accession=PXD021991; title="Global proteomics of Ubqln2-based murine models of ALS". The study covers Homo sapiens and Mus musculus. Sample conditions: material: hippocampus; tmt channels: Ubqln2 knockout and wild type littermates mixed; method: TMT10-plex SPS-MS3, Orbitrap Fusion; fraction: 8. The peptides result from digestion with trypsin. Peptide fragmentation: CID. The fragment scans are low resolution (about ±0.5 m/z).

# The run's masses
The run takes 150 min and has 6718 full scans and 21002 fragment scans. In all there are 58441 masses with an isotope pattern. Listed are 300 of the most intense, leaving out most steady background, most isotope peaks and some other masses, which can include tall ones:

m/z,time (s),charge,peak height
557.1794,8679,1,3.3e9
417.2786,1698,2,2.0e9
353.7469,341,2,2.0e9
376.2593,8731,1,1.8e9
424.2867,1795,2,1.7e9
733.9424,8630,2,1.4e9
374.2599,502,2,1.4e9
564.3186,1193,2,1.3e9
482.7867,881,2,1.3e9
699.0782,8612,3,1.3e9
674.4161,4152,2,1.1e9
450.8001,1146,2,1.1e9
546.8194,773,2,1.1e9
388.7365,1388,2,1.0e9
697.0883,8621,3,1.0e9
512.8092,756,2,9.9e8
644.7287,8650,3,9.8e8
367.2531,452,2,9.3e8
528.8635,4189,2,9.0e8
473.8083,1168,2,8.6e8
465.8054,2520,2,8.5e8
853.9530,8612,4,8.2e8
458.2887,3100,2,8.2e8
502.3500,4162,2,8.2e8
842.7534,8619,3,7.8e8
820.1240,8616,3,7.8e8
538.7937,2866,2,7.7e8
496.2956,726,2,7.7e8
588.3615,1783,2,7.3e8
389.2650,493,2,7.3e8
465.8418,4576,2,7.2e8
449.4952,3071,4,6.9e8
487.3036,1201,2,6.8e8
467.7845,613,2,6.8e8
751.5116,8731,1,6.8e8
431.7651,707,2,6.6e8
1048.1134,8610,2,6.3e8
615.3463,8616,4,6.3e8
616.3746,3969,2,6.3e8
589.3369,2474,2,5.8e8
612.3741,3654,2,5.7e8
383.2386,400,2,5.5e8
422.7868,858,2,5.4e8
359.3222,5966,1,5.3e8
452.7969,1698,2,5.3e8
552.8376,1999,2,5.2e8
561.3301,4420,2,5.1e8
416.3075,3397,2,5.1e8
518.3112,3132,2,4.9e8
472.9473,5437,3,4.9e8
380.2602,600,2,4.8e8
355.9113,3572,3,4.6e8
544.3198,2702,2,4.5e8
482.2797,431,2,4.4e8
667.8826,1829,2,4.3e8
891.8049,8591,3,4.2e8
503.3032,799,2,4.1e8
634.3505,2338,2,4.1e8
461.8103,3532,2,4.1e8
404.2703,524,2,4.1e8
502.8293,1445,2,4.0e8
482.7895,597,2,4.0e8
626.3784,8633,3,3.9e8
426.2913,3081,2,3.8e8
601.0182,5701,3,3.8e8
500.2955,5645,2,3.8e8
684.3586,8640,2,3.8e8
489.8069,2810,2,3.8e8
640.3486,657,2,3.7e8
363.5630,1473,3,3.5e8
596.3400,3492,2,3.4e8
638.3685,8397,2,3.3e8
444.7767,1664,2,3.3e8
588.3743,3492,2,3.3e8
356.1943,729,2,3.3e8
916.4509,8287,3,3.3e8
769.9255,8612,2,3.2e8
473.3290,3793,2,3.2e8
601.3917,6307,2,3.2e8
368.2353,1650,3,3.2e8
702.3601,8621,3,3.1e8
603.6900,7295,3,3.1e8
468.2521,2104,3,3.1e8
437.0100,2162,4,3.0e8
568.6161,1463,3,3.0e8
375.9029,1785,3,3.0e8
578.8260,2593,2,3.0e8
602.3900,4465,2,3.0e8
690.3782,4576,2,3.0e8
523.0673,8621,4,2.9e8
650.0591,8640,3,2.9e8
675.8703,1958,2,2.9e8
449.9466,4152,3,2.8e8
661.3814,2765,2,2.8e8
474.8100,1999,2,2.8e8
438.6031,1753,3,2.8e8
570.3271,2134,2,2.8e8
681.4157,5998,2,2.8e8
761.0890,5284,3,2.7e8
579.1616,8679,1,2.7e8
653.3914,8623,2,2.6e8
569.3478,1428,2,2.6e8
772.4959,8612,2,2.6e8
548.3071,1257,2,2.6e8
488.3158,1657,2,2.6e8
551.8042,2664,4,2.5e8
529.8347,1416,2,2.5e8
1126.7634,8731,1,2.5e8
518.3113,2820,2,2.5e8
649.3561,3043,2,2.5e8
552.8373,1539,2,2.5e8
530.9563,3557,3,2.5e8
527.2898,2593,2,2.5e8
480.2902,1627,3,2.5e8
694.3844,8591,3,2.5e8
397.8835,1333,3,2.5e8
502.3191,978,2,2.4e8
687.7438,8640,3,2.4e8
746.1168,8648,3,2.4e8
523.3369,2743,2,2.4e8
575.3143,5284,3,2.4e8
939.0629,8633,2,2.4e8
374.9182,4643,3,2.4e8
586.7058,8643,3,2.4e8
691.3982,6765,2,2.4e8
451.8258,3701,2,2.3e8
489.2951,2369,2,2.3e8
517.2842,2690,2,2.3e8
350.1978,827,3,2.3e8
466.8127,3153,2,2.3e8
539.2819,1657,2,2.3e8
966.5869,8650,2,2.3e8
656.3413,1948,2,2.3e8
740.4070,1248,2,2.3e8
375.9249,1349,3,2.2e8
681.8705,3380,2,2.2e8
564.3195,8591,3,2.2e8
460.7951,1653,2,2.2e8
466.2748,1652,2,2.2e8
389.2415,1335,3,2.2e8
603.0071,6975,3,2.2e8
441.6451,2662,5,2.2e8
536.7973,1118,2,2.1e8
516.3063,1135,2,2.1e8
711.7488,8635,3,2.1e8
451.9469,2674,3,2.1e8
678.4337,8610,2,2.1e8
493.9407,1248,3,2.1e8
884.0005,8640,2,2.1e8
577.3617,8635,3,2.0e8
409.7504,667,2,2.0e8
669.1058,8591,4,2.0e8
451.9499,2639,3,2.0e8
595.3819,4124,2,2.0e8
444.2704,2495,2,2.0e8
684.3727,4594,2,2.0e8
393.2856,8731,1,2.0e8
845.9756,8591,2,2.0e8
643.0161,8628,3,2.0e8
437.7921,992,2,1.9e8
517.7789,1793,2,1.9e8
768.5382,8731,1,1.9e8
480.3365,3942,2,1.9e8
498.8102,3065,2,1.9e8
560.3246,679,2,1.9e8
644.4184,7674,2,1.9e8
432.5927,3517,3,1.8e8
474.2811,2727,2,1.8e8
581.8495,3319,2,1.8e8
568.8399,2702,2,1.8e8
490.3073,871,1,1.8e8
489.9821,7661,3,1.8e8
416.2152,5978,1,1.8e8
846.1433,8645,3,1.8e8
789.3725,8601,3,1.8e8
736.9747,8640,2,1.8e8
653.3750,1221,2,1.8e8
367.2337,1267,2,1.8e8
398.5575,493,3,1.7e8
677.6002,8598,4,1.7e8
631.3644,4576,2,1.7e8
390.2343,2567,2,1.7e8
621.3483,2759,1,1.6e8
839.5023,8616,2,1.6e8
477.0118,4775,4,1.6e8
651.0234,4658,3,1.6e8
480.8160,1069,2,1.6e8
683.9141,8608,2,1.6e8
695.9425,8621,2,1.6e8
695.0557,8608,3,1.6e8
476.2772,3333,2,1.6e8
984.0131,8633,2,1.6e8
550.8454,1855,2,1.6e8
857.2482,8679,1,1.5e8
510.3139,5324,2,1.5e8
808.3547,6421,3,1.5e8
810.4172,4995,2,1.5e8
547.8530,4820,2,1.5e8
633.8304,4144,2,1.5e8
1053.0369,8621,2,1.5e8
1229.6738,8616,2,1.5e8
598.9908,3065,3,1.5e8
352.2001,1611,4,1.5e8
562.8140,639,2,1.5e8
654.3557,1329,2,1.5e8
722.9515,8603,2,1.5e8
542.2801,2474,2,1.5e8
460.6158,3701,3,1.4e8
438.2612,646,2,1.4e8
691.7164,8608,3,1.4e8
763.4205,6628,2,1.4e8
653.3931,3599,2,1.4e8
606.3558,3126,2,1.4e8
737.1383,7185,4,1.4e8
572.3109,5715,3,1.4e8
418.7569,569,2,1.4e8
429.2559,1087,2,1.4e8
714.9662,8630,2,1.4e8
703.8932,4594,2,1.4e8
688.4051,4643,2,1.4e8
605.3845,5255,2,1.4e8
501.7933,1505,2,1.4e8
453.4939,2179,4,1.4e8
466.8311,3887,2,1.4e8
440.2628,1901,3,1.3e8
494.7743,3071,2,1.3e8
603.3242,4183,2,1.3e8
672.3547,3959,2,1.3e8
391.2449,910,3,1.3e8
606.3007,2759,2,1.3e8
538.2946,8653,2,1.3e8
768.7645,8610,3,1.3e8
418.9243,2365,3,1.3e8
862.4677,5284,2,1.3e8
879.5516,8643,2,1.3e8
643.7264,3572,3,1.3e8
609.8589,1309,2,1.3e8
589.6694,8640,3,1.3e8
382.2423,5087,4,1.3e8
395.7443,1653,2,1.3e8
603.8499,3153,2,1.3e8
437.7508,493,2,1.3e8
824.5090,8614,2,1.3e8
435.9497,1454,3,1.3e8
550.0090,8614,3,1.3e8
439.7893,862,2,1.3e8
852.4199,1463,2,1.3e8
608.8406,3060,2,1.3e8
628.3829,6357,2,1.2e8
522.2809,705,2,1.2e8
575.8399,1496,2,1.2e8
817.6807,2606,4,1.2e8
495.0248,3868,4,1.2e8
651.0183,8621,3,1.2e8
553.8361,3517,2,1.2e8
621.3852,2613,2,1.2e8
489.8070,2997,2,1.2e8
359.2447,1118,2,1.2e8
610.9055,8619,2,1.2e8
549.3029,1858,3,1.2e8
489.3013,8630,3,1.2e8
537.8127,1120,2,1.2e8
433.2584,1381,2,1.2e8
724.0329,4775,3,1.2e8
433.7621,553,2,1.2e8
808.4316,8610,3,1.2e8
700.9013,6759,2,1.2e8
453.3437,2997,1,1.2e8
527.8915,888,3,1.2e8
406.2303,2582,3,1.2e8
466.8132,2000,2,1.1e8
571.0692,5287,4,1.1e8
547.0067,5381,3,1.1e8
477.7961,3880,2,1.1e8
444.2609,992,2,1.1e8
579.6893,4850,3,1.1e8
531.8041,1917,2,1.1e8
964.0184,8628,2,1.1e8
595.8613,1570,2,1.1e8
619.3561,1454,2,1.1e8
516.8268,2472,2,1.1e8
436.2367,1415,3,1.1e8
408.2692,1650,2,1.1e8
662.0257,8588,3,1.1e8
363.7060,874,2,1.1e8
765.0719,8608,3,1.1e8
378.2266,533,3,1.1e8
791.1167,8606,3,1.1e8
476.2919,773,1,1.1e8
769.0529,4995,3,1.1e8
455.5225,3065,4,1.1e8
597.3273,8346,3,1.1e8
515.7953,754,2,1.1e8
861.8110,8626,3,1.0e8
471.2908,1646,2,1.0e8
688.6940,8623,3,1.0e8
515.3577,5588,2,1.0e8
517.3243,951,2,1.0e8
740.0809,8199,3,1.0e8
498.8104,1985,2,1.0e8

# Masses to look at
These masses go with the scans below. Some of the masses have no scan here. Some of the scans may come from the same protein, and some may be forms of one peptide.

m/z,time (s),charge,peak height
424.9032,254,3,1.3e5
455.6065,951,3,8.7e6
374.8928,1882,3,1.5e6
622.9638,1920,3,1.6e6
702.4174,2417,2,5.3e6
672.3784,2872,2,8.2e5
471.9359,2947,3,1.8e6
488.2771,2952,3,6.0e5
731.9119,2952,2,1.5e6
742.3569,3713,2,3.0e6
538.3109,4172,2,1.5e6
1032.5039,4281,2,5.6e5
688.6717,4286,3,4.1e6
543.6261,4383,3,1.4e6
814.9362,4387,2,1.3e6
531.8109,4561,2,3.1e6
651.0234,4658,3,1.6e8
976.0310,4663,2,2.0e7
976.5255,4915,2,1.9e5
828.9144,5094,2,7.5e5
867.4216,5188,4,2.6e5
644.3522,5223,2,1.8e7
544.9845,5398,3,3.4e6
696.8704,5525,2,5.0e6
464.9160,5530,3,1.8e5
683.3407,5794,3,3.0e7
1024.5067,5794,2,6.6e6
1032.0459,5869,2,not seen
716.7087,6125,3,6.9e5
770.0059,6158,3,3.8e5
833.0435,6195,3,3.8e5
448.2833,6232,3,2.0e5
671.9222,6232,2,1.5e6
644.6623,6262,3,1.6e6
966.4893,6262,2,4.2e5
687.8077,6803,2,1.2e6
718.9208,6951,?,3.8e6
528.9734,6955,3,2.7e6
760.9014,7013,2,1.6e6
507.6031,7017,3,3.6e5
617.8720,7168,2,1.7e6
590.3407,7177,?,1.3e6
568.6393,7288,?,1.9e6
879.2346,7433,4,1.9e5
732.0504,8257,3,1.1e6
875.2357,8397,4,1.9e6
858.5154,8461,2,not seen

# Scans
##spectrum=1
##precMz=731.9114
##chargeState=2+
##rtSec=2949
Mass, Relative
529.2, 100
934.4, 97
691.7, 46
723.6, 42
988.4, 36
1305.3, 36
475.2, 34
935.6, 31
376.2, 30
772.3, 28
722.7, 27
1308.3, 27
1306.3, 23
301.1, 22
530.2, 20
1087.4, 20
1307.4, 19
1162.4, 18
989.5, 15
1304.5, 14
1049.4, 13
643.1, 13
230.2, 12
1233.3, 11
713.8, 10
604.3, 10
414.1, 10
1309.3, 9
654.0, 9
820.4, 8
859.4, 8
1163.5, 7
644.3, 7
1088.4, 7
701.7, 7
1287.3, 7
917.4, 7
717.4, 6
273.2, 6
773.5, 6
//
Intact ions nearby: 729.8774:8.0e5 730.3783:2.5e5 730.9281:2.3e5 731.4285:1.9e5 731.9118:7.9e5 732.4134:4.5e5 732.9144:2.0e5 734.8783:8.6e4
Putative peptide: [+229.1629]-ALDNESEVK[+229.1629] (almost certain, 99%)
Peaks accounted for: 376.2 -> y1, 475.2 -> y2, 604.3 -> y3, 820.4 -> y5, 934.4 -> y6, 1049.4 -> y7, 1162.4 -> y8, 301.1 -> b1, 414.1 -> b2, 529.2 -> b3, 643.1 -> b4, 772.3 -> b5, 859.4 -> b6, 988.4 -> b7, 1087.4 -> b8, 917.4 -> y6-NH3, 273.2 -> a1, 722.7 -> prec-H2O(2+), 723.6 -> prec-NH3(2+), 530.2 -> b3 13C, 989.5 -> b7 13C, 1088.4 -> b8 13C, 1163.5 -> y8 13C

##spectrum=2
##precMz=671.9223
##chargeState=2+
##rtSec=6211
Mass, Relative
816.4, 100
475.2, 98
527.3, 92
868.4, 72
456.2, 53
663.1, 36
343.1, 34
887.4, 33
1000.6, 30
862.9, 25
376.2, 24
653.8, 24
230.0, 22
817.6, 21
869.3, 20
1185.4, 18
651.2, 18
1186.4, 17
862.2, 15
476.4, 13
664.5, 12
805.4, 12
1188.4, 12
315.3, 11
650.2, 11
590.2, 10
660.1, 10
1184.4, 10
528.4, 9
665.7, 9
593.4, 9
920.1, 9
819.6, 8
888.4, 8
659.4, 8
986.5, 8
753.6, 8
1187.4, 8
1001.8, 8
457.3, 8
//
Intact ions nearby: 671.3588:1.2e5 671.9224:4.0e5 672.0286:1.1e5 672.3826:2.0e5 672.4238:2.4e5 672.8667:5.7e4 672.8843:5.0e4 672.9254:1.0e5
Putative peptide: [+229.1629]-LLAPEDVK[+229.1629] (almost certain, 99%)
Peaks accounted for: 376.2 -> y1, 475.2 -> y2, 590.2 -> y3, 816.4 -> y5, 887.4 -> y6, 1000.6 -> y7, 343.1 -> b1, 456.2 -> b2, 527.3 -> b3, 753.6 -> b5, 868.4 -> b6, 315.3 -> a1, 663.1 -> prec-H2O(2+), 476.4 -> y2 13C, 528.4 -> b3 13C, 817.6 -> y5 13C, 869.3 -> b6 13C, 888.4 -> y6 13C, 1001.8 -> y7 13C

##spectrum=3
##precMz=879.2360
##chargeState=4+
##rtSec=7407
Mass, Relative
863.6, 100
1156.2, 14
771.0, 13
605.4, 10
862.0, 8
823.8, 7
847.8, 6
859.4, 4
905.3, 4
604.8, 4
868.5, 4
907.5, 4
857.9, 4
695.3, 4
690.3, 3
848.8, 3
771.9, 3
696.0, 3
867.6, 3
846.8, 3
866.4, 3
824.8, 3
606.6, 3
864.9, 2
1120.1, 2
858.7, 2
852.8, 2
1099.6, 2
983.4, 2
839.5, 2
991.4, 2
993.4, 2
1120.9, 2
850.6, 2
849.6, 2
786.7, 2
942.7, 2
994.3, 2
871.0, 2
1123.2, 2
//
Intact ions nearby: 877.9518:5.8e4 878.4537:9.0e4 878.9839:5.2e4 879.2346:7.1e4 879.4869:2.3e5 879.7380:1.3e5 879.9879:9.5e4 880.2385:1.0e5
Putative peptide: [+229.1629]-SM[+15.9949]IILQDSAPEVGDVPRPAPAATPPERPK[+229.1629] (about even, 45%)
Peaks accounted for: 605.4 -> y15(3+), 771.0 -> y20(3+), 690.3 -> b4

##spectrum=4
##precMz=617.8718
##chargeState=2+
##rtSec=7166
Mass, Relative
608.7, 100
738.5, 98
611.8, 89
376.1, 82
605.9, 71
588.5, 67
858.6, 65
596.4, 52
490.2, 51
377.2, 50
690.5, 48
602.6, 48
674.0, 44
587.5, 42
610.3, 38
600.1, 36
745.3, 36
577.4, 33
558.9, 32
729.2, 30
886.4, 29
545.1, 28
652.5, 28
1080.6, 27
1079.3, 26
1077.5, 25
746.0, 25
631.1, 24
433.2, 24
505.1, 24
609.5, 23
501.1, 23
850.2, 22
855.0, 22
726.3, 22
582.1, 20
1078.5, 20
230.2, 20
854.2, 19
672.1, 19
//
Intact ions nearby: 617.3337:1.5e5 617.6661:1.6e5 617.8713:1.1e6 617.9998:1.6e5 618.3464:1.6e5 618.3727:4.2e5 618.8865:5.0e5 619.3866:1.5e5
Putative peptide: [+229.1629]-FISIPVSSR (almost certain, 98%)
Peaks accounted for: 545.1 -> y5, 745.3 -> y7, 858.6 -> y8, 490.2 -> b2, 577.4 -> b3, 690.5 -> b4, 886.4 -> b6, 608.7 -> prec-H2O(2+)

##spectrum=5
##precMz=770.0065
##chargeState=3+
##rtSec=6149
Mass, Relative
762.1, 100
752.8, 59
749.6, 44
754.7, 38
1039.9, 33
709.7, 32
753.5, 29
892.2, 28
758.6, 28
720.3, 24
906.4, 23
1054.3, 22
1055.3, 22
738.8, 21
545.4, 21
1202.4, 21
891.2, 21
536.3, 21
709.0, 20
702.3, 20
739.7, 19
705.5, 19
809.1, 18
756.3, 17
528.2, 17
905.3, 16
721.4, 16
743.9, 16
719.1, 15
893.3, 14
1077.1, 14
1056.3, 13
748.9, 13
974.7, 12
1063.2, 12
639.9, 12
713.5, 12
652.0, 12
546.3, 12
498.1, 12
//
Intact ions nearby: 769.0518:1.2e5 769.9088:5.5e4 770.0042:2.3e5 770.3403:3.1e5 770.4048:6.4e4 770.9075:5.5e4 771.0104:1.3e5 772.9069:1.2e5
Putative peptide: [+229.1629]-SDETGWTTFYDYDHEGR (highly likely, 90%)
Peaks accounted for: 498.1 -> y4, 891.2 -> y7, 1054.3 -> y8, 528.2 -> y8(2+), 652.0 -> y10(2+), 702.3 -> y11(2+), 719.1 -> b5, 905.3 -> b6, 709.7 -> b10(2+), 906.4 -> b13(2+), 974.7 -> b14(2+), 545.4 -> b8-H2O(2+)

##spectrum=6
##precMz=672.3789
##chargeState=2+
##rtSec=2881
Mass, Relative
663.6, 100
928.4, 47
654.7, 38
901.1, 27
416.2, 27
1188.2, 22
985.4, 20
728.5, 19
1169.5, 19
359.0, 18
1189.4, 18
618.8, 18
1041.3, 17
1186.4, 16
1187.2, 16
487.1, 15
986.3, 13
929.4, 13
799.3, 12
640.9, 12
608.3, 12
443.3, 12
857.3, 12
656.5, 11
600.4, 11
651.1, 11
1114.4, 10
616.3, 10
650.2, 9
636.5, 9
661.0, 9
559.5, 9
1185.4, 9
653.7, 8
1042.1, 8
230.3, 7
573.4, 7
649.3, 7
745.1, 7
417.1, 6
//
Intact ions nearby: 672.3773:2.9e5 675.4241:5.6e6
Putative peptide: [+229.1629]-EQLQAEIQR (almost certain, 99%)
Peaks accounted for: 416.2 -> y3, 616.3 -> y5, 857.3 -> y7, 985.4 -> y8, 359.0 -> b1, 487.1 -> b2, 600.4 -> b3, 728.5 -> b4, 799.3 -> b5, 928.4 -> b6, 1041.3 -> b7, 1169.5 -> b8, 663.6 -> prec-H2O(2+), 417.1 -> y3 13C, 929.4 -> b6 13C, 986.3 -> y8 13C

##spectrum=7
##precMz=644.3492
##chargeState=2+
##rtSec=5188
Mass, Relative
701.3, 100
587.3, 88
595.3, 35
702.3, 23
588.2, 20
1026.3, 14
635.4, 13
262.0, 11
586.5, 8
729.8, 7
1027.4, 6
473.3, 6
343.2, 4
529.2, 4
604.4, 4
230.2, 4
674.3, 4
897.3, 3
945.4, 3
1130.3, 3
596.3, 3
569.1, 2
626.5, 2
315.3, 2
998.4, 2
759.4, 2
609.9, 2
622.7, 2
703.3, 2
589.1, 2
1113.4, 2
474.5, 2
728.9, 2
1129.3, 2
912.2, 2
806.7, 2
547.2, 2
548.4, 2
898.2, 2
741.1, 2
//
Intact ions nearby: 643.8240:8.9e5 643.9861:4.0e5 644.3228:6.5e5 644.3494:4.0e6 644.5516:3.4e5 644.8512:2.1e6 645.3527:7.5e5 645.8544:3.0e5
Putative peptide: [+229.1629]-LWGDPVESR (almost certain, 99%)
Peaks accounted for: 262.0 -> y2, 587.3 -> y5, 759.4 -> y7, 945.4 -> y8, 343.2 -> b1, 529.2 -> b2, 586.5 -> b3, 701.3 -> b4, 897.3 -> b6, 1026.3 -> b7, 569.1 -> y5-H2O, 315.3 -> a1, 635.4 -> prec-H2O(2+), 588.2 -> y5 13C, 898.2 -> b6 13C, 1027.4 -> b7 13C

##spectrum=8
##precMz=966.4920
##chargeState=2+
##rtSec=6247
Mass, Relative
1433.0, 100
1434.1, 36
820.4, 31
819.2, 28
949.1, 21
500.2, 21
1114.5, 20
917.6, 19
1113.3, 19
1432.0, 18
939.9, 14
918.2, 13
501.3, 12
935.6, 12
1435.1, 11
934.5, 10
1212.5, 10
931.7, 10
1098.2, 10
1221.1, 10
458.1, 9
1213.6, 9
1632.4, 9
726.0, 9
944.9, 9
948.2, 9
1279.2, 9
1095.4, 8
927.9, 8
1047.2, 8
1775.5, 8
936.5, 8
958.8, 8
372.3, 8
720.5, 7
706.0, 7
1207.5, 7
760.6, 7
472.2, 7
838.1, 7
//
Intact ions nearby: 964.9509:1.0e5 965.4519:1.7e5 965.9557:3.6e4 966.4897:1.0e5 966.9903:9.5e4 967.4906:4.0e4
Putative peptide: [+229.1629]-AAQPGALC[+57.0215]DVSEELSR (highly likely, 90%)
Peaks accounted for: 720.5 -> y6, 819.2 -> y7, 934.5 -> y8, 1207.5 -> y10, 372.3 -> b2, 500.2 -> b3, 838.1 -> b7, 1113.3 -> b9, 1212.5 -> b10, 820.4 -> b7-H2O, 1095.4 -> b9-H2O, 472.2 -> a3, 1213.6 -> b10 13C

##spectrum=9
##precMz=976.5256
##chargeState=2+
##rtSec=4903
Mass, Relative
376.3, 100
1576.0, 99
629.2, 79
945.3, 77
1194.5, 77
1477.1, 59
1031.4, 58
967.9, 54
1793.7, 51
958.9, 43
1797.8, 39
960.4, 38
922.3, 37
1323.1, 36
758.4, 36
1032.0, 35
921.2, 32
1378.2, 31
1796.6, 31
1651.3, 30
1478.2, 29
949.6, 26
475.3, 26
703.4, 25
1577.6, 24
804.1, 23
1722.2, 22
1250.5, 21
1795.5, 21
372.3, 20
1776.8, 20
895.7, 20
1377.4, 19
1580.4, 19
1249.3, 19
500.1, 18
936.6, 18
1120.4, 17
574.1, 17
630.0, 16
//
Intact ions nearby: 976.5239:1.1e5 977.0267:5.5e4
Putative peptide: [+229.1629]-AAGAEEYAQQ[+0.9840]EVVK[+229.1629] (highly likely, 95%)
Peaks accounted for: 376.3 -> y1, 475.3 -> y2, 574.1 -> y3, 703.4 -> y4, 960.4 -> y6, 1031.4 -> y7, 1194.5 -> y8, 1580.4 -> y12, 372.3 -> b2, 500.1 -> b4, 629.2 -> b5, 758.4 -> b6, 921.2 -> b7, 1120.4 -> b9, 1249.3 -> b10, 967.9 -> prec-H2O(2+), 630.0 -> b5 13C

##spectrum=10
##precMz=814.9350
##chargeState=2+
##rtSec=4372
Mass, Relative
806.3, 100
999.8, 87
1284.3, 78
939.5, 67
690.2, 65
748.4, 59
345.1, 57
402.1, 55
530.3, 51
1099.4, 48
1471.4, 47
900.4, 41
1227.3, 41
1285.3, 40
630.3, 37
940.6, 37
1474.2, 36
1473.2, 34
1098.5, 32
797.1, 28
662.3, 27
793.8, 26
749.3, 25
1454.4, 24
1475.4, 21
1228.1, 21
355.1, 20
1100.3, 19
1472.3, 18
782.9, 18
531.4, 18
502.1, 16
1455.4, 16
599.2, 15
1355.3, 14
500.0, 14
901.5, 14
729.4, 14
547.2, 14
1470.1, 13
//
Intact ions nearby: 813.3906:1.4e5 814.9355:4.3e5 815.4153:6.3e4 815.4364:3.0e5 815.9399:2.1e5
Putative peptide: [+229.1629]-DGQC[+57.0215]PLVVEQVR (almost certain, 99%)
Peaks accounted for: 630.3 -> y5, 729.4 -> y6, 939.5 -> y8, 1099.4 -> y9, 1284.3 -> y11, 345.1 -> b1, 530.3 -> b3, 690.2 -> b4, 900.4 -> b6, 1098.5 -> b8, 1355.3 -> b10, 1454.4 -> b11, 502.1 -> a3, 662.3 -> a4, 402.1 -> y3 or b2, 1227.3 -> y10 or b9, 806.3 -> prec-H2O(2+), 531.4 -> b3 13C, 901.5 -> b6 13C, 940.6 -> y8 13C, 1100.3 -> y9 13C, 1285.3 -> y11 13C, 1455.4 -> b11 13C

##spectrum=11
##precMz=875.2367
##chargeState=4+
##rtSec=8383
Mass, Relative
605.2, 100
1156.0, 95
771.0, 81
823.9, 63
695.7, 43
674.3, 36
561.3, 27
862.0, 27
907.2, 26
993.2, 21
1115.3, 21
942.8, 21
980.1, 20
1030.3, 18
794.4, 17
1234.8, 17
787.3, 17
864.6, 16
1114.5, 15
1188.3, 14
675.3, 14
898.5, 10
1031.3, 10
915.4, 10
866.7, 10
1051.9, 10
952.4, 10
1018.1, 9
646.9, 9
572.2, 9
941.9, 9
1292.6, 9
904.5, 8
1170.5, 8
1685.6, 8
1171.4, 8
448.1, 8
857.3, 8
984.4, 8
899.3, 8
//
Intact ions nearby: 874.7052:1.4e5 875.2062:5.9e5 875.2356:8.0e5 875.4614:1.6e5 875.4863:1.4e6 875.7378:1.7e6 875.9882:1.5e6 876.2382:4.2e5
Putative peptide: [+229.1629]-SMIILQDSAPEVGDVPRPAPAATPPERPK[+229.1629] (almost certain, 99%)
Peaks accounted for: 952.4 -> y6, 1292.6 -> y10, 646.9 -> y10(2+), 857.3 -> y14(2+), 572.2 -> y14(3+), 907.2 -> y15(2+), 605.2 -> y15(3+), 993.2 -> y17(2+), 695.7 -> y18(3+), 1156.0 -> y20(2+), 771.0 -> y20(3+), 794.4 -> y21(3+), 1234.8 -> y22(2+), 823.9 -> y22(3+), 862.0 -> y23(3+), 904.5 -> y24(3+), 980.1 -> y26(3+), 448.1 -> b2, 561.3 -> b3, 674.3 -> b4, 787.3 -> b5, 915.4 -> b6, 1030.3 -> b7, 1188.3 -> b9, 1685.6 -> b14, 1170.5 -> b9-H2O, 675.3 -> b4 13C, 1031.3 -> b7 13C

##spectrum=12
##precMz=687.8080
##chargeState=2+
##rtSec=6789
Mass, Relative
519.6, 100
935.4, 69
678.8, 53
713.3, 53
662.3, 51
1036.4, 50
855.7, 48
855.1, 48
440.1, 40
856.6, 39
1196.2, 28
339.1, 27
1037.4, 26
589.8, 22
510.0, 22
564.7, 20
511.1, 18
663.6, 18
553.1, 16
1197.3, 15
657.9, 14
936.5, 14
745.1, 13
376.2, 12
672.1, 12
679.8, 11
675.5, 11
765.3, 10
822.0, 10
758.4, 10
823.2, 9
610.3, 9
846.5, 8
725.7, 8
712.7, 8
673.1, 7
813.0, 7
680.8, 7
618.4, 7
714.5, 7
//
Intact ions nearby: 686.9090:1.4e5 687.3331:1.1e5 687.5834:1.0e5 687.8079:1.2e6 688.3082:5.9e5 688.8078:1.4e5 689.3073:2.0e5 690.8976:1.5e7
Putative peptide: [+229.1629]-FDAVC[+57.0215]LTC[+57.0215]C[+57.0215] (almost certain, 98%)
Peaks accounted for: 339.1 -> y2, 440.1 -> y3, 553.1 -> y4, 713.3 -> y5, 662.3 -> b4, 935.4 -> b6, 1036.4 -> b7, 678.8 -> prec-H2O(2+), 714.5 -> y5 13C, 936.5 -> b6 13C, 1037.4 -> b7 13C

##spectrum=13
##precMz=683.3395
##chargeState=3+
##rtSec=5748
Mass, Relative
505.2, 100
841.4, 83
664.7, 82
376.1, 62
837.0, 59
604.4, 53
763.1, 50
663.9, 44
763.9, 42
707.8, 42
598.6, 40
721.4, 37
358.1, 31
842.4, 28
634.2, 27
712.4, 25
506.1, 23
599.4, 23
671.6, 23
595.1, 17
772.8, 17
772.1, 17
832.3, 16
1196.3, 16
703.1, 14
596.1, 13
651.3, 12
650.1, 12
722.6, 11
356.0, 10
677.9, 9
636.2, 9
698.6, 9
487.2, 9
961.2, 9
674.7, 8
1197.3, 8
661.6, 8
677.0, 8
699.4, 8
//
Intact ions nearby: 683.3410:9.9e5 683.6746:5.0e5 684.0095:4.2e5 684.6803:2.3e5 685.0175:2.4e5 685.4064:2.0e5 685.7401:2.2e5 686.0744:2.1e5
Putative peptide: [+229.1629]-QPWAEPEEMSEEK[+229.1629] (almost certain, 99%)
Peaks accounted for: 376.1 -> y1, 505.2 -> y2, 634.2 -> y3, 721.4 -> y4, 604.4 -> y8(2+), 358.1 -> b1, 712.4 -> b4, 841.4 -> b5, 1196.3 -> b8, 598.6 -> b8(2+), 664.7 -> b9(2+), 707.8 -> b10(2+), 772.8 -> b11(2+), 837.0 -> b12(2+), 487.2 -> y2-H2O, 506.1 -> y2 13C, 842.4 -> b5 13C, 1197.3 -> b8 13C

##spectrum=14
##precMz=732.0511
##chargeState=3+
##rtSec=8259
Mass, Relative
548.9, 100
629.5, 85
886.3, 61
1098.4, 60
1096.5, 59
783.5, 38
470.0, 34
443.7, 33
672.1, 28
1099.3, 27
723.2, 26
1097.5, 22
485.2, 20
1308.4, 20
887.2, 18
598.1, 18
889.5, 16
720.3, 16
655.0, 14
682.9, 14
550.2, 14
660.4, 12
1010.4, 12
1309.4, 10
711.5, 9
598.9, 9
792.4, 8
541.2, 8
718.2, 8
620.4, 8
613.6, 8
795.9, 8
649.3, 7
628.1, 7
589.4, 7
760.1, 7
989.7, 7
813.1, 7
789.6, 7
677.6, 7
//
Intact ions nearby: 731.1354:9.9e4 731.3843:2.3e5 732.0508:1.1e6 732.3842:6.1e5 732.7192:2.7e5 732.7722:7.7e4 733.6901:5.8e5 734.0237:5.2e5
Putative peptide: [+229.1629]-TQGLPNEEPLPEGWEIR (highly likely, 90%)
Peaks accounted for: 660.4 -> y5, 886.3 -> y7, 443.7 -> y7(2+), 1096.5 -> y9, 548.9 -> y9(2+), 613.6 -> y10(2+), 677.6 -> y11(2+), 783.5 -> y13(2+), 629.5 -> b4, 485.2 -> b7(2+), 1098.4 -> b8, 550.2 -> b8(2+), 598.1 -> b9(2+), 1308.4 -> b10, 655.0 -> b10(2+), 889.5 -> b14(2+), 1010.4 -> b16(2+), 589.4 -> b9-H2O(2+), 887.2 -> y7 13C, 1097.5 -> y9 13C, 1099.3 -> b8 13C, 1309.4 -> b10 13C

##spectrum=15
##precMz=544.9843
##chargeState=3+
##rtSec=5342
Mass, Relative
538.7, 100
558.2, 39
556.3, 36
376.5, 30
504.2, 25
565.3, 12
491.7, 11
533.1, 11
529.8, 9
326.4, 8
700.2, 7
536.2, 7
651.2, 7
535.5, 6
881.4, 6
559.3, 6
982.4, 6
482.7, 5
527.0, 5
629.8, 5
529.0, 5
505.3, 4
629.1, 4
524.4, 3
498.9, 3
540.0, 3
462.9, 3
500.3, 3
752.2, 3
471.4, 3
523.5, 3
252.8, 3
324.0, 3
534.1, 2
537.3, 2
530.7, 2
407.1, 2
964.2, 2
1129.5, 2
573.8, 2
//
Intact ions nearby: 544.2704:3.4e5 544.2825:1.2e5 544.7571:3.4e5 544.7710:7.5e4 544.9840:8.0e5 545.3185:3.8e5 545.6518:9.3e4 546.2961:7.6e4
Putative peptide: [+229.1629]-TNIPPETFQK[+229.1629] (almost certain, 99%)
Peaks accounted for: 504.2 -> y2, 252.8 -> y2(2+), 651.2 -> y3, 538.7 -> y7(2+), 558.2 -> b3, 982.4 -> b7, 491.7 -> b7(2+), 1129.5 -> b8, 565.3 -> b8(2+), 482.7 -> b7-H2O(2+), 556.3 -> b8-H2O(2+), 376.5 -> b5(2+) or y1, 505.3 -> y2 13C, 559.3 -> b3 13C

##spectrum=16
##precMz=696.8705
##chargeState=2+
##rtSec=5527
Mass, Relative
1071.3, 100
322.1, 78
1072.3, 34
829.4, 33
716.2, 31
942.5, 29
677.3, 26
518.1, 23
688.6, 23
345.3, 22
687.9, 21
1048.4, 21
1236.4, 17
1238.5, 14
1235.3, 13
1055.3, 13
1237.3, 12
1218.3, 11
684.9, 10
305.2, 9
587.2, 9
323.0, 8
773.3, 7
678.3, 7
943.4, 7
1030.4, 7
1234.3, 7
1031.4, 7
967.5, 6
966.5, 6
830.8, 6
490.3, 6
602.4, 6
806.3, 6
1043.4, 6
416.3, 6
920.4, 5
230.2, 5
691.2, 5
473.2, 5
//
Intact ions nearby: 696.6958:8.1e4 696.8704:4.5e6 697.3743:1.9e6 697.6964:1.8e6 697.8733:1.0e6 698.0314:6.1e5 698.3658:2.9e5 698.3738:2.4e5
Putative peptide: [+229.1629]-DQNELLEFR (almost certain, 99%)
Peaks accounted for: 322.1 -> y2, 677.3 -> y5, 806.3 -> y6, 920.4 -> y7, 1048.4 -> y8, 345.3 -> b1, 473.2 -> b2, 587.2 -> b3, 716.2 -> b4, 829.4 -> b5, 942.5 -> b6, 1071.3 -> b7, 1218.3 -> b8, 305.2 -> y2-NH3, 1030.4 -> y8-H2O, 1043.4 -> a7, 687.9 -> prec-H2O(2+), 688.6 -> prec-NH3(2+), 678.3 -> y5 13C, 943.4 -> b6 13C, 1072.3 -> b7 13C

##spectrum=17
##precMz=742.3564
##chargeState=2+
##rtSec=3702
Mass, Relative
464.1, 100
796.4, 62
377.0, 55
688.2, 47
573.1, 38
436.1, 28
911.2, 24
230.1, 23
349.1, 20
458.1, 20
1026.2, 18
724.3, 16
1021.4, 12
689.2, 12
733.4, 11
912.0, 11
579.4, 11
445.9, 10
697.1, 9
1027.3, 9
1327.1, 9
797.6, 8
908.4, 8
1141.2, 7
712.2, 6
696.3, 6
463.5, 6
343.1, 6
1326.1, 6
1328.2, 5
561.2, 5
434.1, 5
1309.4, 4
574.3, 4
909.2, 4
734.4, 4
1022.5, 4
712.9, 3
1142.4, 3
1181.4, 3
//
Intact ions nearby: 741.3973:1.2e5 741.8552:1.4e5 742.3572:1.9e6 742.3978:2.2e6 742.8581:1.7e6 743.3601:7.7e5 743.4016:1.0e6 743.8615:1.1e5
Putative peptide: [+229.1629]-IDDDGYLC[+57.0215]QR (almost certain, 99%)
Peaks accounted for: 796.4 -> y6, 911.2 -> y7, 1026.2 -> y8, 1141.2 -> y9, 343.1 -> b1, 458.1 -> b2, 573.1 -> b3, 688.2 -> b4, 908.4 -> b6, 1021.4 -> b7, 1181.4 -> b8, 1309.4 -> b9, 445.9 -> y3-NH3, 733.4 -> prec-H2O(2+), 574.3 -> b3 13C, 689.2 -> b4 13C, 909.2 -> b6 13C, 912.0 -> y7 13C, 1022.5 -> b7 13C, 1027.3 -> y8 13C

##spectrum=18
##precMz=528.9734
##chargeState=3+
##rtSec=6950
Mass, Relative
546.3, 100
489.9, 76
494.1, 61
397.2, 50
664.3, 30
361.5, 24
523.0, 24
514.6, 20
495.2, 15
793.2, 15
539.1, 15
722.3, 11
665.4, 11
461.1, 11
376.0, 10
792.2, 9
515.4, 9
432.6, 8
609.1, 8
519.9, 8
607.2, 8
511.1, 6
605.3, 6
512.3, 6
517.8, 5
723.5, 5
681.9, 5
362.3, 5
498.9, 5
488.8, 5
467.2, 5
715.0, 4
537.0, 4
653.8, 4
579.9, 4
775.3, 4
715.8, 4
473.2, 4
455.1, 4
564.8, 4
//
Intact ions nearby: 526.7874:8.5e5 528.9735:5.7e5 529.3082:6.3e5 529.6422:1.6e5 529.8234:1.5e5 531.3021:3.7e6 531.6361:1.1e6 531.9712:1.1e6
Putative peptide: [+229.1629]-APGPGLAQGLPQLH (almost certain, 99%)
Peaks accounted for: 494.1 -> y4, 607.2 -> y5, 664.3 -> y6, 792.2 -> y7, 432.6 -> y8(2+), 488.8 -> y9(2+), 455.1 -> b3, 609.1 -> b5, 722.3 -> b6, 793.2 -> b7, 461.1 -> b8(2+), 489.9 -> b9(2+), 546.3 -> b10(2+), 397.2 -> y3 or b7(2+), 523.0 -> prec-H2O(3+), 495.2 -> y4 13C, 665.4 -> y6 13C, 723.5 -> b6 13C

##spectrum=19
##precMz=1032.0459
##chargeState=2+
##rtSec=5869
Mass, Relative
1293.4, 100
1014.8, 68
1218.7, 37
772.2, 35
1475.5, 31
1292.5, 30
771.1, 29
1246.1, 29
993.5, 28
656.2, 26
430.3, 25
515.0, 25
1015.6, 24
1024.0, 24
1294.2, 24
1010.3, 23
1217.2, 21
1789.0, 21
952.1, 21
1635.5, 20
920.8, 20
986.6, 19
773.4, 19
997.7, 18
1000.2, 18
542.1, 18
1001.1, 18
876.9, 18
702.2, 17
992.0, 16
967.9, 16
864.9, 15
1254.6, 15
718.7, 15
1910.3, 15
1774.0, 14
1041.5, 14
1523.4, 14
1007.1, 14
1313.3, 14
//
Putative peptide: [+229.1629]-QAINDGVTSTEELSITR (highly likely, 90%)
Peaks accounted for: 1292.5 -> y12, 542.1 -> b3, 656.2 -> b4, 771.1 -> b5, 1010.3 -> b8-H2O

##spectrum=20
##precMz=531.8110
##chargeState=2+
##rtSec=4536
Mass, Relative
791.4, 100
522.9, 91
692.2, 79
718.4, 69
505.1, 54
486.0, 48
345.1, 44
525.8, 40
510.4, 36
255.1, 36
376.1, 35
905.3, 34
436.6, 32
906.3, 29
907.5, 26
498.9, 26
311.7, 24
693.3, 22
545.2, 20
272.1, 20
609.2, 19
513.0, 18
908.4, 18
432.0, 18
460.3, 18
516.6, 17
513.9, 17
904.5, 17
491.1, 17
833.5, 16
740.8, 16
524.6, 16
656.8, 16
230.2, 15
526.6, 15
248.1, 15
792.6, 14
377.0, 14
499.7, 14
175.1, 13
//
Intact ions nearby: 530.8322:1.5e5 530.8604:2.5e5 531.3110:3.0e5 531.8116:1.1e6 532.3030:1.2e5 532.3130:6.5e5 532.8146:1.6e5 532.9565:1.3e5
Putative peptide: [+229.1629]-DSLFVPR (almost certain, 99%)
Peaks accounted for: 175.1 -> y1, 272.1 -> y2, 718.4 -> y6, 345.1 -> b1, 432.0 -> b2, 545.2 -> b3, 692.2 -> b4, 791.4 -> b5, 522.9 -> prec-H2O(2+), 693.3 -> b4 13C

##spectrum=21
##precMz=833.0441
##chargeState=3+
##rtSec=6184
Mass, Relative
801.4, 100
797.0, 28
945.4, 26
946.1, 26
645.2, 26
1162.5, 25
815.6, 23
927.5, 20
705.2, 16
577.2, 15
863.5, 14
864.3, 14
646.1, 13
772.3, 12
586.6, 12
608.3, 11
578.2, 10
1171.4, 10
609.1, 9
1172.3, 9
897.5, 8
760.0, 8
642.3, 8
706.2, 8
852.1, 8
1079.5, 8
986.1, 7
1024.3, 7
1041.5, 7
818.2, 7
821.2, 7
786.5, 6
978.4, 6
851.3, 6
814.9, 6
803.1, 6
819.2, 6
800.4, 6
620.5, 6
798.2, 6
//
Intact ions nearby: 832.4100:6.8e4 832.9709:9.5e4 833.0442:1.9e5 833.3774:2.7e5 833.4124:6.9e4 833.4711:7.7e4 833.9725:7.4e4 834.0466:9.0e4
Putative peptide: [+229.1629]-ESAQPENWSC[+57.0215]TC[+57.0215]IQC[+57.0215]ELR (highly likely, 90%)
Peaks accounted for: 577.2 -> y4, 705.2 -> y5, 818.2 -> y6, 978.4 -> y7, 1079.5 -> y8, 645.2 -> b4, 1171.4 -> b8, 800.4 -> y6-H2O, 801.4 -> y6-NH3, 646.1 -> b4 13C, 706.2 -> y5 13C, 1172.3 -> b8 13C

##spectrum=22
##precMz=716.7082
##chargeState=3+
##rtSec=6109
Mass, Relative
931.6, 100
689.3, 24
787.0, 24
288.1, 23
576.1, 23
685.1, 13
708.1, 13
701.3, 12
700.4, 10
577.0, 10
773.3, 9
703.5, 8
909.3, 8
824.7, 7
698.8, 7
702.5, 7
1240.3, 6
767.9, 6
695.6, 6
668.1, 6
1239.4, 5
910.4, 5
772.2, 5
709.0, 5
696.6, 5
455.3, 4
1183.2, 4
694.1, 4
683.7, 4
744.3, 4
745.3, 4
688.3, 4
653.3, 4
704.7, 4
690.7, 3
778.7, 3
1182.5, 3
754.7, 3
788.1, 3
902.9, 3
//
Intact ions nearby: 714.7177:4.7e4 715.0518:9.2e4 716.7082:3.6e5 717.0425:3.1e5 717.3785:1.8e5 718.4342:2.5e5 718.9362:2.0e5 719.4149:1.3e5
Putative peptide: [+229.1629]-C[+57.0215]ADPVHGPQNVEIVDIR (highly likely, 90%)
Peaks accounted for: 288.1 -> y2, 744.3 -> y6, 1182.5 -> y10, 689.3 -> y12(2+), 787.0 -> y14(2+), 576.1 -> b3, 772.2 -> b5, 909.3 -> b6, 455.3 -> b6(2+), 653.3 -> b10(2+), 577.0 -> b3 13C, 910.4 -> b6 13C

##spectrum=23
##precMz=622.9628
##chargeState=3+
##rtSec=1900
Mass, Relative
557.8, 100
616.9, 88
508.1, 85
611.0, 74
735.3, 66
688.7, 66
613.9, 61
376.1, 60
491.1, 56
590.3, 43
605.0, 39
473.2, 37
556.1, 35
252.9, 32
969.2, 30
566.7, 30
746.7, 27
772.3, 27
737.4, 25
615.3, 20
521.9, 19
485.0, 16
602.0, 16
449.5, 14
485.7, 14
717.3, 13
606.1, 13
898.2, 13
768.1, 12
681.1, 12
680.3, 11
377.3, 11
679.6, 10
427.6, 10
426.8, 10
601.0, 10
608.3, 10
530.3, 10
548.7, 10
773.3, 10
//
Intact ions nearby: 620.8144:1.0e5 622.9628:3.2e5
Putative peptide: [+229.1629]-YSNSSGGSYDEDK[+229.1629] (almost certain, 99%)
Peaks accounted for: 376.1 -> y1, 491.1 -> y2, 735.3 -> y4, 898.2 -> y5, 449.5 -> y5(2+), 521.9 -> y7(2+), 681.1 -> b4, 768.1 -> b5, 969.2 -> b8, 485.0 -> b8(2+), 566.7 -> b9(2+), 688.7 -> b11(2+), 746.7 -> b12(2+), 717.3 -> y4-H2O, 557.8 -> b9-H2O(2+), 615.3 -> b10-H2O(2+), 737.4 -> b12-H2O(2+) or y12(2+), 616.9 -> prec-H2O(3+), 377.3 -> y1 13C

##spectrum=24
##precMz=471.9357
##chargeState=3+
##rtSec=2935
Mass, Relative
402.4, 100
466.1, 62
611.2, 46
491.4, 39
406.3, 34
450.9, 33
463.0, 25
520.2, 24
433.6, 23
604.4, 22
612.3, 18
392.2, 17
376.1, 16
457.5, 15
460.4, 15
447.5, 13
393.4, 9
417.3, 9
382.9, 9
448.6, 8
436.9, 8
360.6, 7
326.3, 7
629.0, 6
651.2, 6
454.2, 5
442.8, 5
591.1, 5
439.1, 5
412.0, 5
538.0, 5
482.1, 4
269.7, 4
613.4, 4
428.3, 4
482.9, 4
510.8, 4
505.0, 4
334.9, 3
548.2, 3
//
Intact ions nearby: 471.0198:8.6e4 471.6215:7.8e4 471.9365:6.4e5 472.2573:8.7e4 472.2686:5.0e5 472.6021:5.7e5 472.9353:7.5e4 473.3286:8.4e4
Putative peptide: [+229.1629]-HMIPDASGK[+229.1629] (highly likely, 90%)
Peaks accounted for: 376.1 -> y1, 520.2 -> y3, 591.1 -> y4, 402.4 -> y6(2+), 611.2 -> b3, 447.5 -> b6(2+), 491.4 -> b7(2+), 466.1 -> prec-H2O(3+), 612.3 -> b3 13C

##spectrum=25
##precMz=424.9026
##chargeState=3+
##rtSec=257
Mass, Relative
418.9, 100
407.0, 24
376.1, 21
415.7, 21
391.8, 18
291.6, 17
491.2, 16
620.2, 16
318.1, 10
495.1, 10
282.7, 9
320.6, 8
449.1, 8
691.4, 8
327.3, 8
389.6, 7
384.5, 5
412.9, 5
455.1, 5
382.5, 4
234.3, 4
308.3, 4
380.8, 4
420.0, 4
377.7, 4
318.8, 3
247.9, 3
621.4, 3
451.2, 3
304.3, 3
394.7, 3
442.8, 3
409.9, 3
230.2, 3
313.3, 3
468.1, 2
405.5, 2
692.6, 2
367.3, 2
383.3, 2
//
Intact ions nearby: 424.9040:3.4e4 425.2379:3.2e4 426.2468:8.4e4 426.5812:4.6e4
Putative peptide: [+229.1629]-QHSAEDK[+229.1629] (highly likely, 90%)
Peaks accounted for: 376.1 -> y1, 491.2 -> y2, 620.2 -> y3, 691.4 -> y4, 389.6 -> y5(2+), 495.1 -> b2, 291.6 -> b3(2+), 391.8 -> b5(2+), 318.1 -> b4-H2O(2+), 449.1 -> b6(2+) or y6-H2O(2+), 418.9 -> prec-H2O(3+), 621.4 -> y3 13C

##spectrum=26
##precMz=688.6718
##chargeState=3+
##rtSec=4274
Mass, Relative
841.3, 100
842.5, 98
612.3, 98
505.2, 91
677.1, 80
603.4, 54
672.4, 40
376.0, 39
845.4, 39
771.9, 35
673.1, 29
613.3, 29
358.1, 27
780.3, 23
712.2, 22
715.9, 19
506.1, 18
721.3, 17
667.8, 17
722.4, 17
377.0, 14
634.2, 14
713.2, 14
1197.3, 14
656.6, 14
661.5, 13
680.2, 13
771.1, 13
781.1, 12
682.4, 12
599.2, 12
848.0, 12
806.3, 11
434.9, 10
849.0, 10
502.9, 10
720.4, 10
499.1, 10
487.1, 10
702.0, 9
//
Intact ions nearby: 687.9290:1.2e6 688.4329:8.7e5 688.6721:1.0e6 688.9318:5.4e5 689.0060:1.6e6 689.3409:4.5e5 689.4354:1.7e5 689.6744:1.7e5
Against scan 13, the neutral mass is about 16.00 Da heavier. Shared peaks include that scan's b1, b5, y1, y2, y3 and y4. Shifted by that mass, divided by the ion's charge: that scan's b9(2+) to 672.4, b10(2+) to 715.9, b11(2+) to 780.3, y8(2+) to 612.3.
Putative peptide: [+229.1629]-QPWAEPEEM[+15.9949]SEEK[+229.1629] (almost certain, 99%)
Peaks accounted for: 376.0 -> y1, 505.2 -> y2, 634.2 -> y3, 721.3 -> y4, 499.1 -> y6(2+), 612.3 -> y8(2+), 677.1 -> y9(2+), 358.1 -> b1, 841.3 -> b5, 599.2 -> b8(2+), 672.4 -> b9(2+), 715.9 -> b10(2+), 780.3 -> b11(2+), 487.1 -> y2-H2O, 667.8 -> y9-H2O(2+), 712.2 -> y10(2+) or b4, 377.0 -> y1 13C, 506.1 -> y2 13C

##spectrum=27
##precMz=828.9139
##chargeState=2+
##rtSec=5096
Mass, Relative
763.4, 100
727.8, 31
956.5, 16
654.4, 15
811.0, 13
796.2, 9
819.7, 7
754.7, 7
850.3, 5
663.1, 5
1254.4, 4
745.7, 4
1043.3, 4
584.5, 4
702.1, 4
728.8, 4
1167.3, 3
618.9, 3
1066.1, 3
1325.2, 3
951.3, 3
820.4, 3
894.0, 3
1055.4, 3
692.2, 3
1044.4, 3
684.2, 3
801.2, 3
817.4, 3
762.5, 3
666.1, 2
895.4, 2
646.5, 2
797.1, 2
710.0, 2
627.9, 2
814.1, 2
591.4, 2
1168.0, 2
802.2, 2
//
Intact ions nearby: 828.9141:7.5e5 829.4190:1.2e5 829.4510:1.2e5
Putative peptide: [+229.1629]-VTM[+15.9949]SVSTDTSAEAL (almost certain, 99%)
Peaks accounted for: 894.0 -> y9, 763.4 -> b5, 850.3 -> b6, 951.3 -> b7, 1066.1 -> b8, 1167.3 -> b9, 1254.4 -> b10, 819.7 -> prec-H2O(2+)

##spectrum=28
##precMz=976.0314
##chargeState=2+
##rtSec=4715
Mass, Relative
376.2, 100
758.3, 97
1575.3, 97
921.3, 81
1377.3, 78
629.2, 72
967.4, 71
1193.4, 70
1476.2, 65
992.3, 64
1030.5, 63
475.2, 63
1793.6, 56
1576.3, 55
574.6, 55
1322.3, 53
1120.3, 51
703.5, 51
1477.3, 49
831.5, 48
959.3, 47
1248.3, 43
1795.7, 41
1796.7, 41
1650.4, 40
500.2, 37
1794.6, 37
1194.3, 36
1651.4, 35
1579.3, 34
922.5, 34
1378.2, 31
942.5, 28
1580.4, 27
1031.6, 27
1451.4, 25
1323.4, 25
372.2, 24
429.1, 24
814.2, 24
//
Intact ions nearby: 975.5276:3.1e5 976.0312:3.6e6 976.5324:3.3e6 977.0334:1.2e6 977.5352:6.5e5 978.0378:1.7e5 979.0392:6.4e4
Relative to scan 9, the neutral mass is about 0.99 Da lighter. Recurring here: that scan's b4, b5, b6, b7, b9, y1, y2 and y4.
Putative peptide: [+229.1629]-AAGAEEYAQQEVVK[+229.1629] (almost certain, 99%)
Peaks accounted for: 376.2 -> y1, 475.2 -> y2, 703.5 -> y4, 831.5 -> y5, 959.3 -> y6, 1030.5 -> y7, 1193.4 -> y8, 1322.3 -> y9, 1451.4 -> y10, 372.2 -> b2, 429.1 -> b3, 500.2 -> b4, 629.2 -> b5, 758.3 -> b6, 921.3 -> b7, 992.3 -> b8, 1120.3 -> b9, 1248.3 -> b10, 1377.3 -> b11, 814.2 -> y5-NH3, 942.5 -> y6-NH3, 1031.6 -> y7 13C, 1194.3 -> y8 13C, 1323.4 -> y9 13C, 1378.2 -> b11 13C

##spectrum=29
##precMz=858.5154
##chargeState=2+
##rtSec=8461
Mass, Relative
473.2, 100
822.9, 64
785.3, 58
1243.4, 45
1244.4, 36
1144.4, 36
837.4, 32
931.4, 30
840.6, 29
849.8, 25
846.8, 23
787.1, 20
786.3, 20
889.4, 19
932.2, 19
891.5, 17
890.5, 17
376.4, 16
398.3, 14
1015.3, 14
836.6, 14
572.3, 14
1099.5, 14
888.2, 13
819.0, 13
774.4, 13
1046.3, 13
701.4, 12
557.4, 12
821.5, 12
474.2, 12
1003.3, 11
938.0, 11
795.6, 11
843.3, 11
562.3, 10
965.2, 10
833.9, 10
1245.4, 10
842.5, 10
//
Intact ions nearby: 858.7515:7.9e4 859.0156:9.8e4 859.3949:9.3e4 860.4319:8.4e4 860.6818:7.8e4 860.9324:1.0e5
Putative peptide: [+229.1629]-LLTLDTEEVPK[+229.1629] (almost certain, 99%)
Peaks accounted for: 473.2 -> y2, 572.3 -> y3, 701.4 -> y4, 931.4 -> y6, 1046.3 -> y7, 557.4 -> b3, 785.3 -> b5, 1015.3 -> b7, 1144.4 -> b8, 1243.4 -> b9, 474.2 -> y2 13C, 786.3 -> b5 13C, 932.2 -> y6 13C, 1244.4 -> b9 13C

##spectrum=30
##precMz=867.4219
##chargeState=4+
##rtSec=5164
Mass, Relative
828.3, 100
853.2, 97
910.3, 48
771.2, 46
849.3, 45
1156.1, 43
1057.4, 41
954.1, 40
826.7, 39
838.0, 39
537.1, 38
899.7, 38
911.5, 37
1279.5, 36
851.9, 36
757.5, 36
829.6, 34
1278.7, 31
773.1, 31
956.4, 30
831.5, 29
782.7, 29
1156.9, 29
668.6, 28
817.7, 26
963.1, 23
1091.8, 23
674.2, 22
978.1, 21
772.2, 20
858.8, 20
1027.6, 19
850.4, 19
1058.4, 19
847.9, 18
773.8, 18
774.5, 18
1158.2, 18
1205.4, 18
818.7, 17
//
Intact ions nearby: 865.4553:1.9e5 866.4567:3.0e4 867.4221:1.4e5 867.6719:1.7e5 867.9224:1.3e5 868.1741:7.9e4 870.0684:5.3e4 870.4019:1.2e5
Putative peptide: [+229.1629]-QGSTAVHPQEATQSSWQEEVTQGPHSFQR (almost certain, 99%)
Peaks accounted for: 537.1 -> y4, 771.2 -> y6, 828.3 -> y7, 956.4 -> y8, 1057.4 -> y9, 1279.5 -> y22(2+), 853.2 -> y22(3+), 773.1 -> b6, 910.3 -> b7, 668.6 -> b11(2+), 782.7 -> b13(2+), 826.7 -> b14(2+), 963.1 -> b16(2+), 1091.8 -> b18(2+), 1156.1 -> b19(2+), 1205.4 -> b20(2+), 674.2 -> y5 or b5, 817.7 -> b14-NH3(2+) or b14-H2O(2+), 772.2 -> y6 13C, 1058.4 -> y9 13C

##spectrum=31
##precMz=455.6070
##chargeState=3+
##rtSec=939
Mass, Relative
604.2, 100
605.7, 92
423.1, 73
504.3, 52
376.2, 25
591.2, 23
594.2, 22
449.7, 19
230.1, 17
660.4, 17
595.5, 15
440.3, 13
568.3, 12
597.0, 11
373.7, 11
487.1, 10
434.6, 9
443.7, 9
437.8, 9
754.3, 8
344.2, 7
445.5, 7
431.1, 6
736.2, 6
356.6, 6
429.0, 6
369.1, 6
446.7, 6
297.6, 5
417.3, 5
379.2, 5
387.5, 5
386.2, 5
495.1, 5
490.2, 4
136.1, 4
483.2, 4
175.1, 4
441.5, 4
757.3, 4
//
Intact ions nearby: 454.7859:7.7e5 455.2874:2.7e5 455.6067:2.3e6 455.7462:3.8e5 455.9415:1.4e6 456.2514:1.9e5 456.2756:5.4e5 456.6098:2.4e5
Putative peptide: [+229.1629]-RPQYSQK[+229.1629] (almost certain, 99%)
Peaks accounted for: 376.2 -> y1, 504.3 -> y2, 591.2 -> y3, 754.3 -> y4, 490.2 -> y6(2+), 386.2 -> b1, 483.2 -> b2, 431.1 -> b5(2+), 495.1 -> b6(2+), 594.2 -> b3-NH3, 757.3 -> b4-NH3, 449.7 -> prec-H2O(3+), 136.1 -> immonium Y

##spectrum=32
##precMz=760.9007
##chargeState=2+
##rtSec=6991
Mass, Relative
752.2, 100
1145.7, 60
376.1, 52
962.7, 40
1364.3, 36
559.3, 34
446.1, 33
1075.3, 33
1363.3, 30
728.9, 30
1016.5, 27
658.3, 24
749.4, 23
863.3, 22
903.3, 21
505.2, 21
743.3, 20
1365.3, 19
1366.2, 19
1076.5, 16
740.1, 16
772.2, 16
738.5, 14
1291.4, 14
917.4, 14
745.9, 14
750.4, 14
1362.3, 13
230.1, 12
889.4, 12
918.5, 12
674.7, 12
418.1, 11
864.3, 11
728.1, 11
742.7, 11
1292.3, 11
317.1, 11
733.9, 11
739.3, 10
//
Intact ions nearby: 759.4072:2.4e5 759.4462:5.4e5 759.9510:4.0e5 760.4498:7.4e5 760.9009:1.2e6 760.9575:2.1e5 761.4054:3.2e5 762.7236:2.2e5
Putative peptide: [+229.1629]-SEIVNMLEGSGR (almost certain, 99%)
Peaks accounted for: 376.1 -> y4, 505.2 -> y5, 749.4 -> y7, 863.3 -> y8, 962.7 -> y9, 1075.3 -> y10, 317.1 -> b1, 446.1 -> b2, 559.3 -> b3, 658.3 -> b4, 772.2 -> b5, 903.3 -> b6, 1016.5 -> b7, 1145.7 -> b8, 418.1 -> a2, 752.2 -> prec-H2O(2+), 750.4 -> y7 13C, 864.3 -> y8 13C, 1076.5 -> y10 13C

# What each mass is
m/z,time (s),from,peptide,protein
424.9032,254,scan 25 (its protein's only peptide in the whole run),[+229.1629]-QHSAEDK[+229.1629],Prrc2b (rests on one peptide)
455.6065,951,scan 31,[+229.1629]-RPQYSQK[+229.1629],Fry
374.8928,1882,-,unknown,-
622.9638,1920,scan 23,[+229.1629]-YSNSSGGSYDEDK[+229.1629],Fry
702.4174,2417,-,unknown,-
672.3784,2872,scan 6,[+229.1629]-EQLQAEIQR,Jakmip3
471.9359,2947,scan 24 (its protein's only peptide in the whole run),[+229.1629]-HMIPDASGK[+229.1629],Frmpd4 (rests on one peptide)
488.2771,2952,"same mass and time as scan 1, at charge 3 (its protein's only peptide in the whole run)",[+229.1629]-ALDNESEVK[+229.1629],Cntn4 (rests on one peptide)
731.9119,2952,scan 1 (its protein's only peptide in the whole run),[+229.1629]-ALDNESEVK[+229.1629],Cntn4 (rests on one peptide)
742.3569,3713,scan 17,[+229.1629]-IDDDGYLC[+57.0215]QR,Tenm2
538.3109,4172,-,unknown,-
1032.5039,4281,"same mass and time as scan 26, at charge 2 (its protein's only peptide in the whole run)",[+229.1629]-QPWAEPEEM[+15.9949]SEEK[+229.1629],Slc17a7 (rests on one peptide)
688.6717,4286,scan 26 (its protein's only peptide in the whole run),[+229.1629]-QPWAEPEEM[+15.9949]SEEK[+229.1629],Slc17a7 (rests on one peptide)
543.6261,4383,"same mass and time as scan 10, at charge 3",[+229.1629]-DGQC[+57.0215]PLVVEQVR,Lrrc47
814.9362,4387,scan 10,[+229.1629]-DGQC[+57.0215]PLVVEQVR,Lrrc47
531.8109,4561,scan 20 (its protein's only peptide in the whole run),[+229.1629]-DSLFVPR,Scn1a (rests on one peptide)
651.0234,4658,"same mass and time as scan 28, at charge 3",[+229.1629]-AAGAEEYAQQEVVK[+229.1629],Cnp
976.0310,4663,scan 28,[+229.1629]-AAGAEEYAQQEVVK[+229.1629],Cnp
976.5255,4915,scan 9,[+229.1629]-AAGAEEYAQQ[+0.9840]EVVK[+229.1629],Cnp
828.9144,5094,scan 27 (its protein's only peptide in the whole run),[+229.1629]-VTM[+15.9949]SVSTDTSAEAL,Cnr1 (rests on one peptide)
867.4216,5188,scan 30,[+229.1629]-QGSTAVHPQEATQSSWQEEVTQGPHSFQR,Ank1
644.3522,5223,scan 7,[+229.1629]-LWGDPVESR,Shank3
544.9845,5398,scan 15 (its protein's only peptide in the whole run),[+229.1629]-TNIPPETFQK[+229.1629],Asap1 (rests on one peptide)
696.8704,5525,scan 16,[+229.1629]-DQNELLEFR,Jakmip3 (or a close relative)
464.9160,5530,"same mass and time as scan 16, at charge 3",[+229.1629]-DQNELLEFR,Jakmip3 (or a close relative)
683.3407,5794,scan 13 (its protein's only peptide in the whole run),[+229.1629]-QPWAEPEEMSEEK[+229.1629],Slc17a7 (rests on one peptide)
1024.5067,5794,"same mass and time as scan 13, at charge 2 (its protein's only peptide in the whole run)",[+229.1629]-QPWAEPEEMSEEK[+229.1629],Slc17a7 (rests on one peptide)
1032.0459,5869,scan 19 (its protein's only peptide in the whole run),[+229.1629]-QAINDGVTSTEELSITR,Prox1 (rests on one peptide)
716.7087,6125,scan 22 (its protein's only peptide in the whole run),[+229.1629]-C[+57.0215]ADPVHGPQNVEIVDIR,Ptprt (rests on one peptide)
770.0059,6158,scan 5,[+229.1629]-SDETGWTTFYDYDHEGR,Tenm2
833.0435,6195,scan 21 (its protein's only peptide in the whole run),[+229.1629]-ESAQPENWSC[+57.0215]TC[+57.0215]IQC[+57.0215]ELR,Gprasp2 (rests on one peptide)
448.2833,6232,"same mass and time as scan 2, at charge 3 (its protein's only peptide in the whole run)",[+229.1629]-LLAPEDVK[+229.1629],Kctd16 (rests on one peptide)
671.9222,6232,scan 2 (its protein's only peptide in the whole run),[+229.1629]-LLAPEDVK[+229.1629],Kctd16 (rests on one peptide)
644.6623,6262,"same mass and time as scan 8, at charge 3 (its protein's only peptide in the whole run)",[+229.1629]-AAQPGALC[+57.0215]DVSEELSR,Txlna (rests on one peptide)
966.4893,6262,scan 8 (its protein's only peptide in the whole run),[+229.1629]-AAQPGALC[+57.0215]DVSEELSR,Txlna (rests on one peptide)
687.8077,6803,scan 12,[+229.1629]-FDAVC[+57.0215]LTC[+57.0215]C[+57.0215],Sae1
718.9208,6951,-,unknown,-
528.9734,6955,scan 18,[+229.1629]-APGPGLAQGLPQLH,Lrrc47
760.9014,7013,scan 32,[+229.1629]-SEIVNMLEGSGR,Ank1
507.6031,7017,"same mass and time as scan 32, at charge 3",[+229.1629]-SEIVNMLEGSGR,Ank1
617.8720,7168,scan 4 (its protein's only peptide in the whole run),[+229.1629]-FISIPVSSR,Mfsd4a (rests on one peptide)
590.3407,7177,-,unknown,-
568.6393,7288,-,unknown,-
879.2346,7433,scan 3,[+229.1629]-SM[+15.9949]IILQDSAPEVGDVPRPAPAATPPERPK[+229.1629] (only a guess),"Shank3, if the peptide is right"
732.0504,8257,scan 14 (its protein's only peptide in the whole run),[+229.1629]-TQGLPNEEPLPEGWEIR,Wwp1 (rests on one peptide)
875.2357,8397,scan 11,[+229.1629]-SMIILQDSAPEVGDVPRPAPAATPPERPK[+229.1629],Shank3
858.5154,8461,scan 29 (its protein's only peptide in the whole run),[+229.1629]-LLTLDTEEVPK[+229.1629],Tspan18 (rests on one peptide)

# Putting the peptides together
- Scans 5 and 17: 2 peptides of Teneurin-2 (Tenm2, Q9WTS5). These scans cover residues 1683-1699 and 2254-2263 of its 2764 residues.
- Scans 6 and 16: 2 peptides of Janus kinase and microtubule-interacting protein 3 (Jakmip3, Q5DTN8). These scans cover residues 537-545 and 603-611 of its 844 residues. 1 of the peptides could also come from a close relative.
- Scans 7 and 11: 2 peptides of SH3 and multiple ankyrin repeat domains protein 3 (Shank3, Q4ACU6). These scans cover residues 890-918 and 1473-1481 of its 1730 residues. Scan 3 may belong here too.
- Scans 10 and 18: 2 peptides of Leucine-rich repeat-containing protein 47 (Lrrc47, Q505F5). These scans cover residues 67-80 and 541-552 of its 581 residues.
- Scans 23 and 31: 2 peptides of Protein furry homolog (Fry, E9Q8I9). These scans cover residues 1576-1588 and 2393-2399 of its 3020 residues.
- Scans 30 and 32: 2 peptides of Ankyrin-1 (Ank1, Q02357). These scans cover residues 1473-1484 and 1695-1723 of its 1862 residues.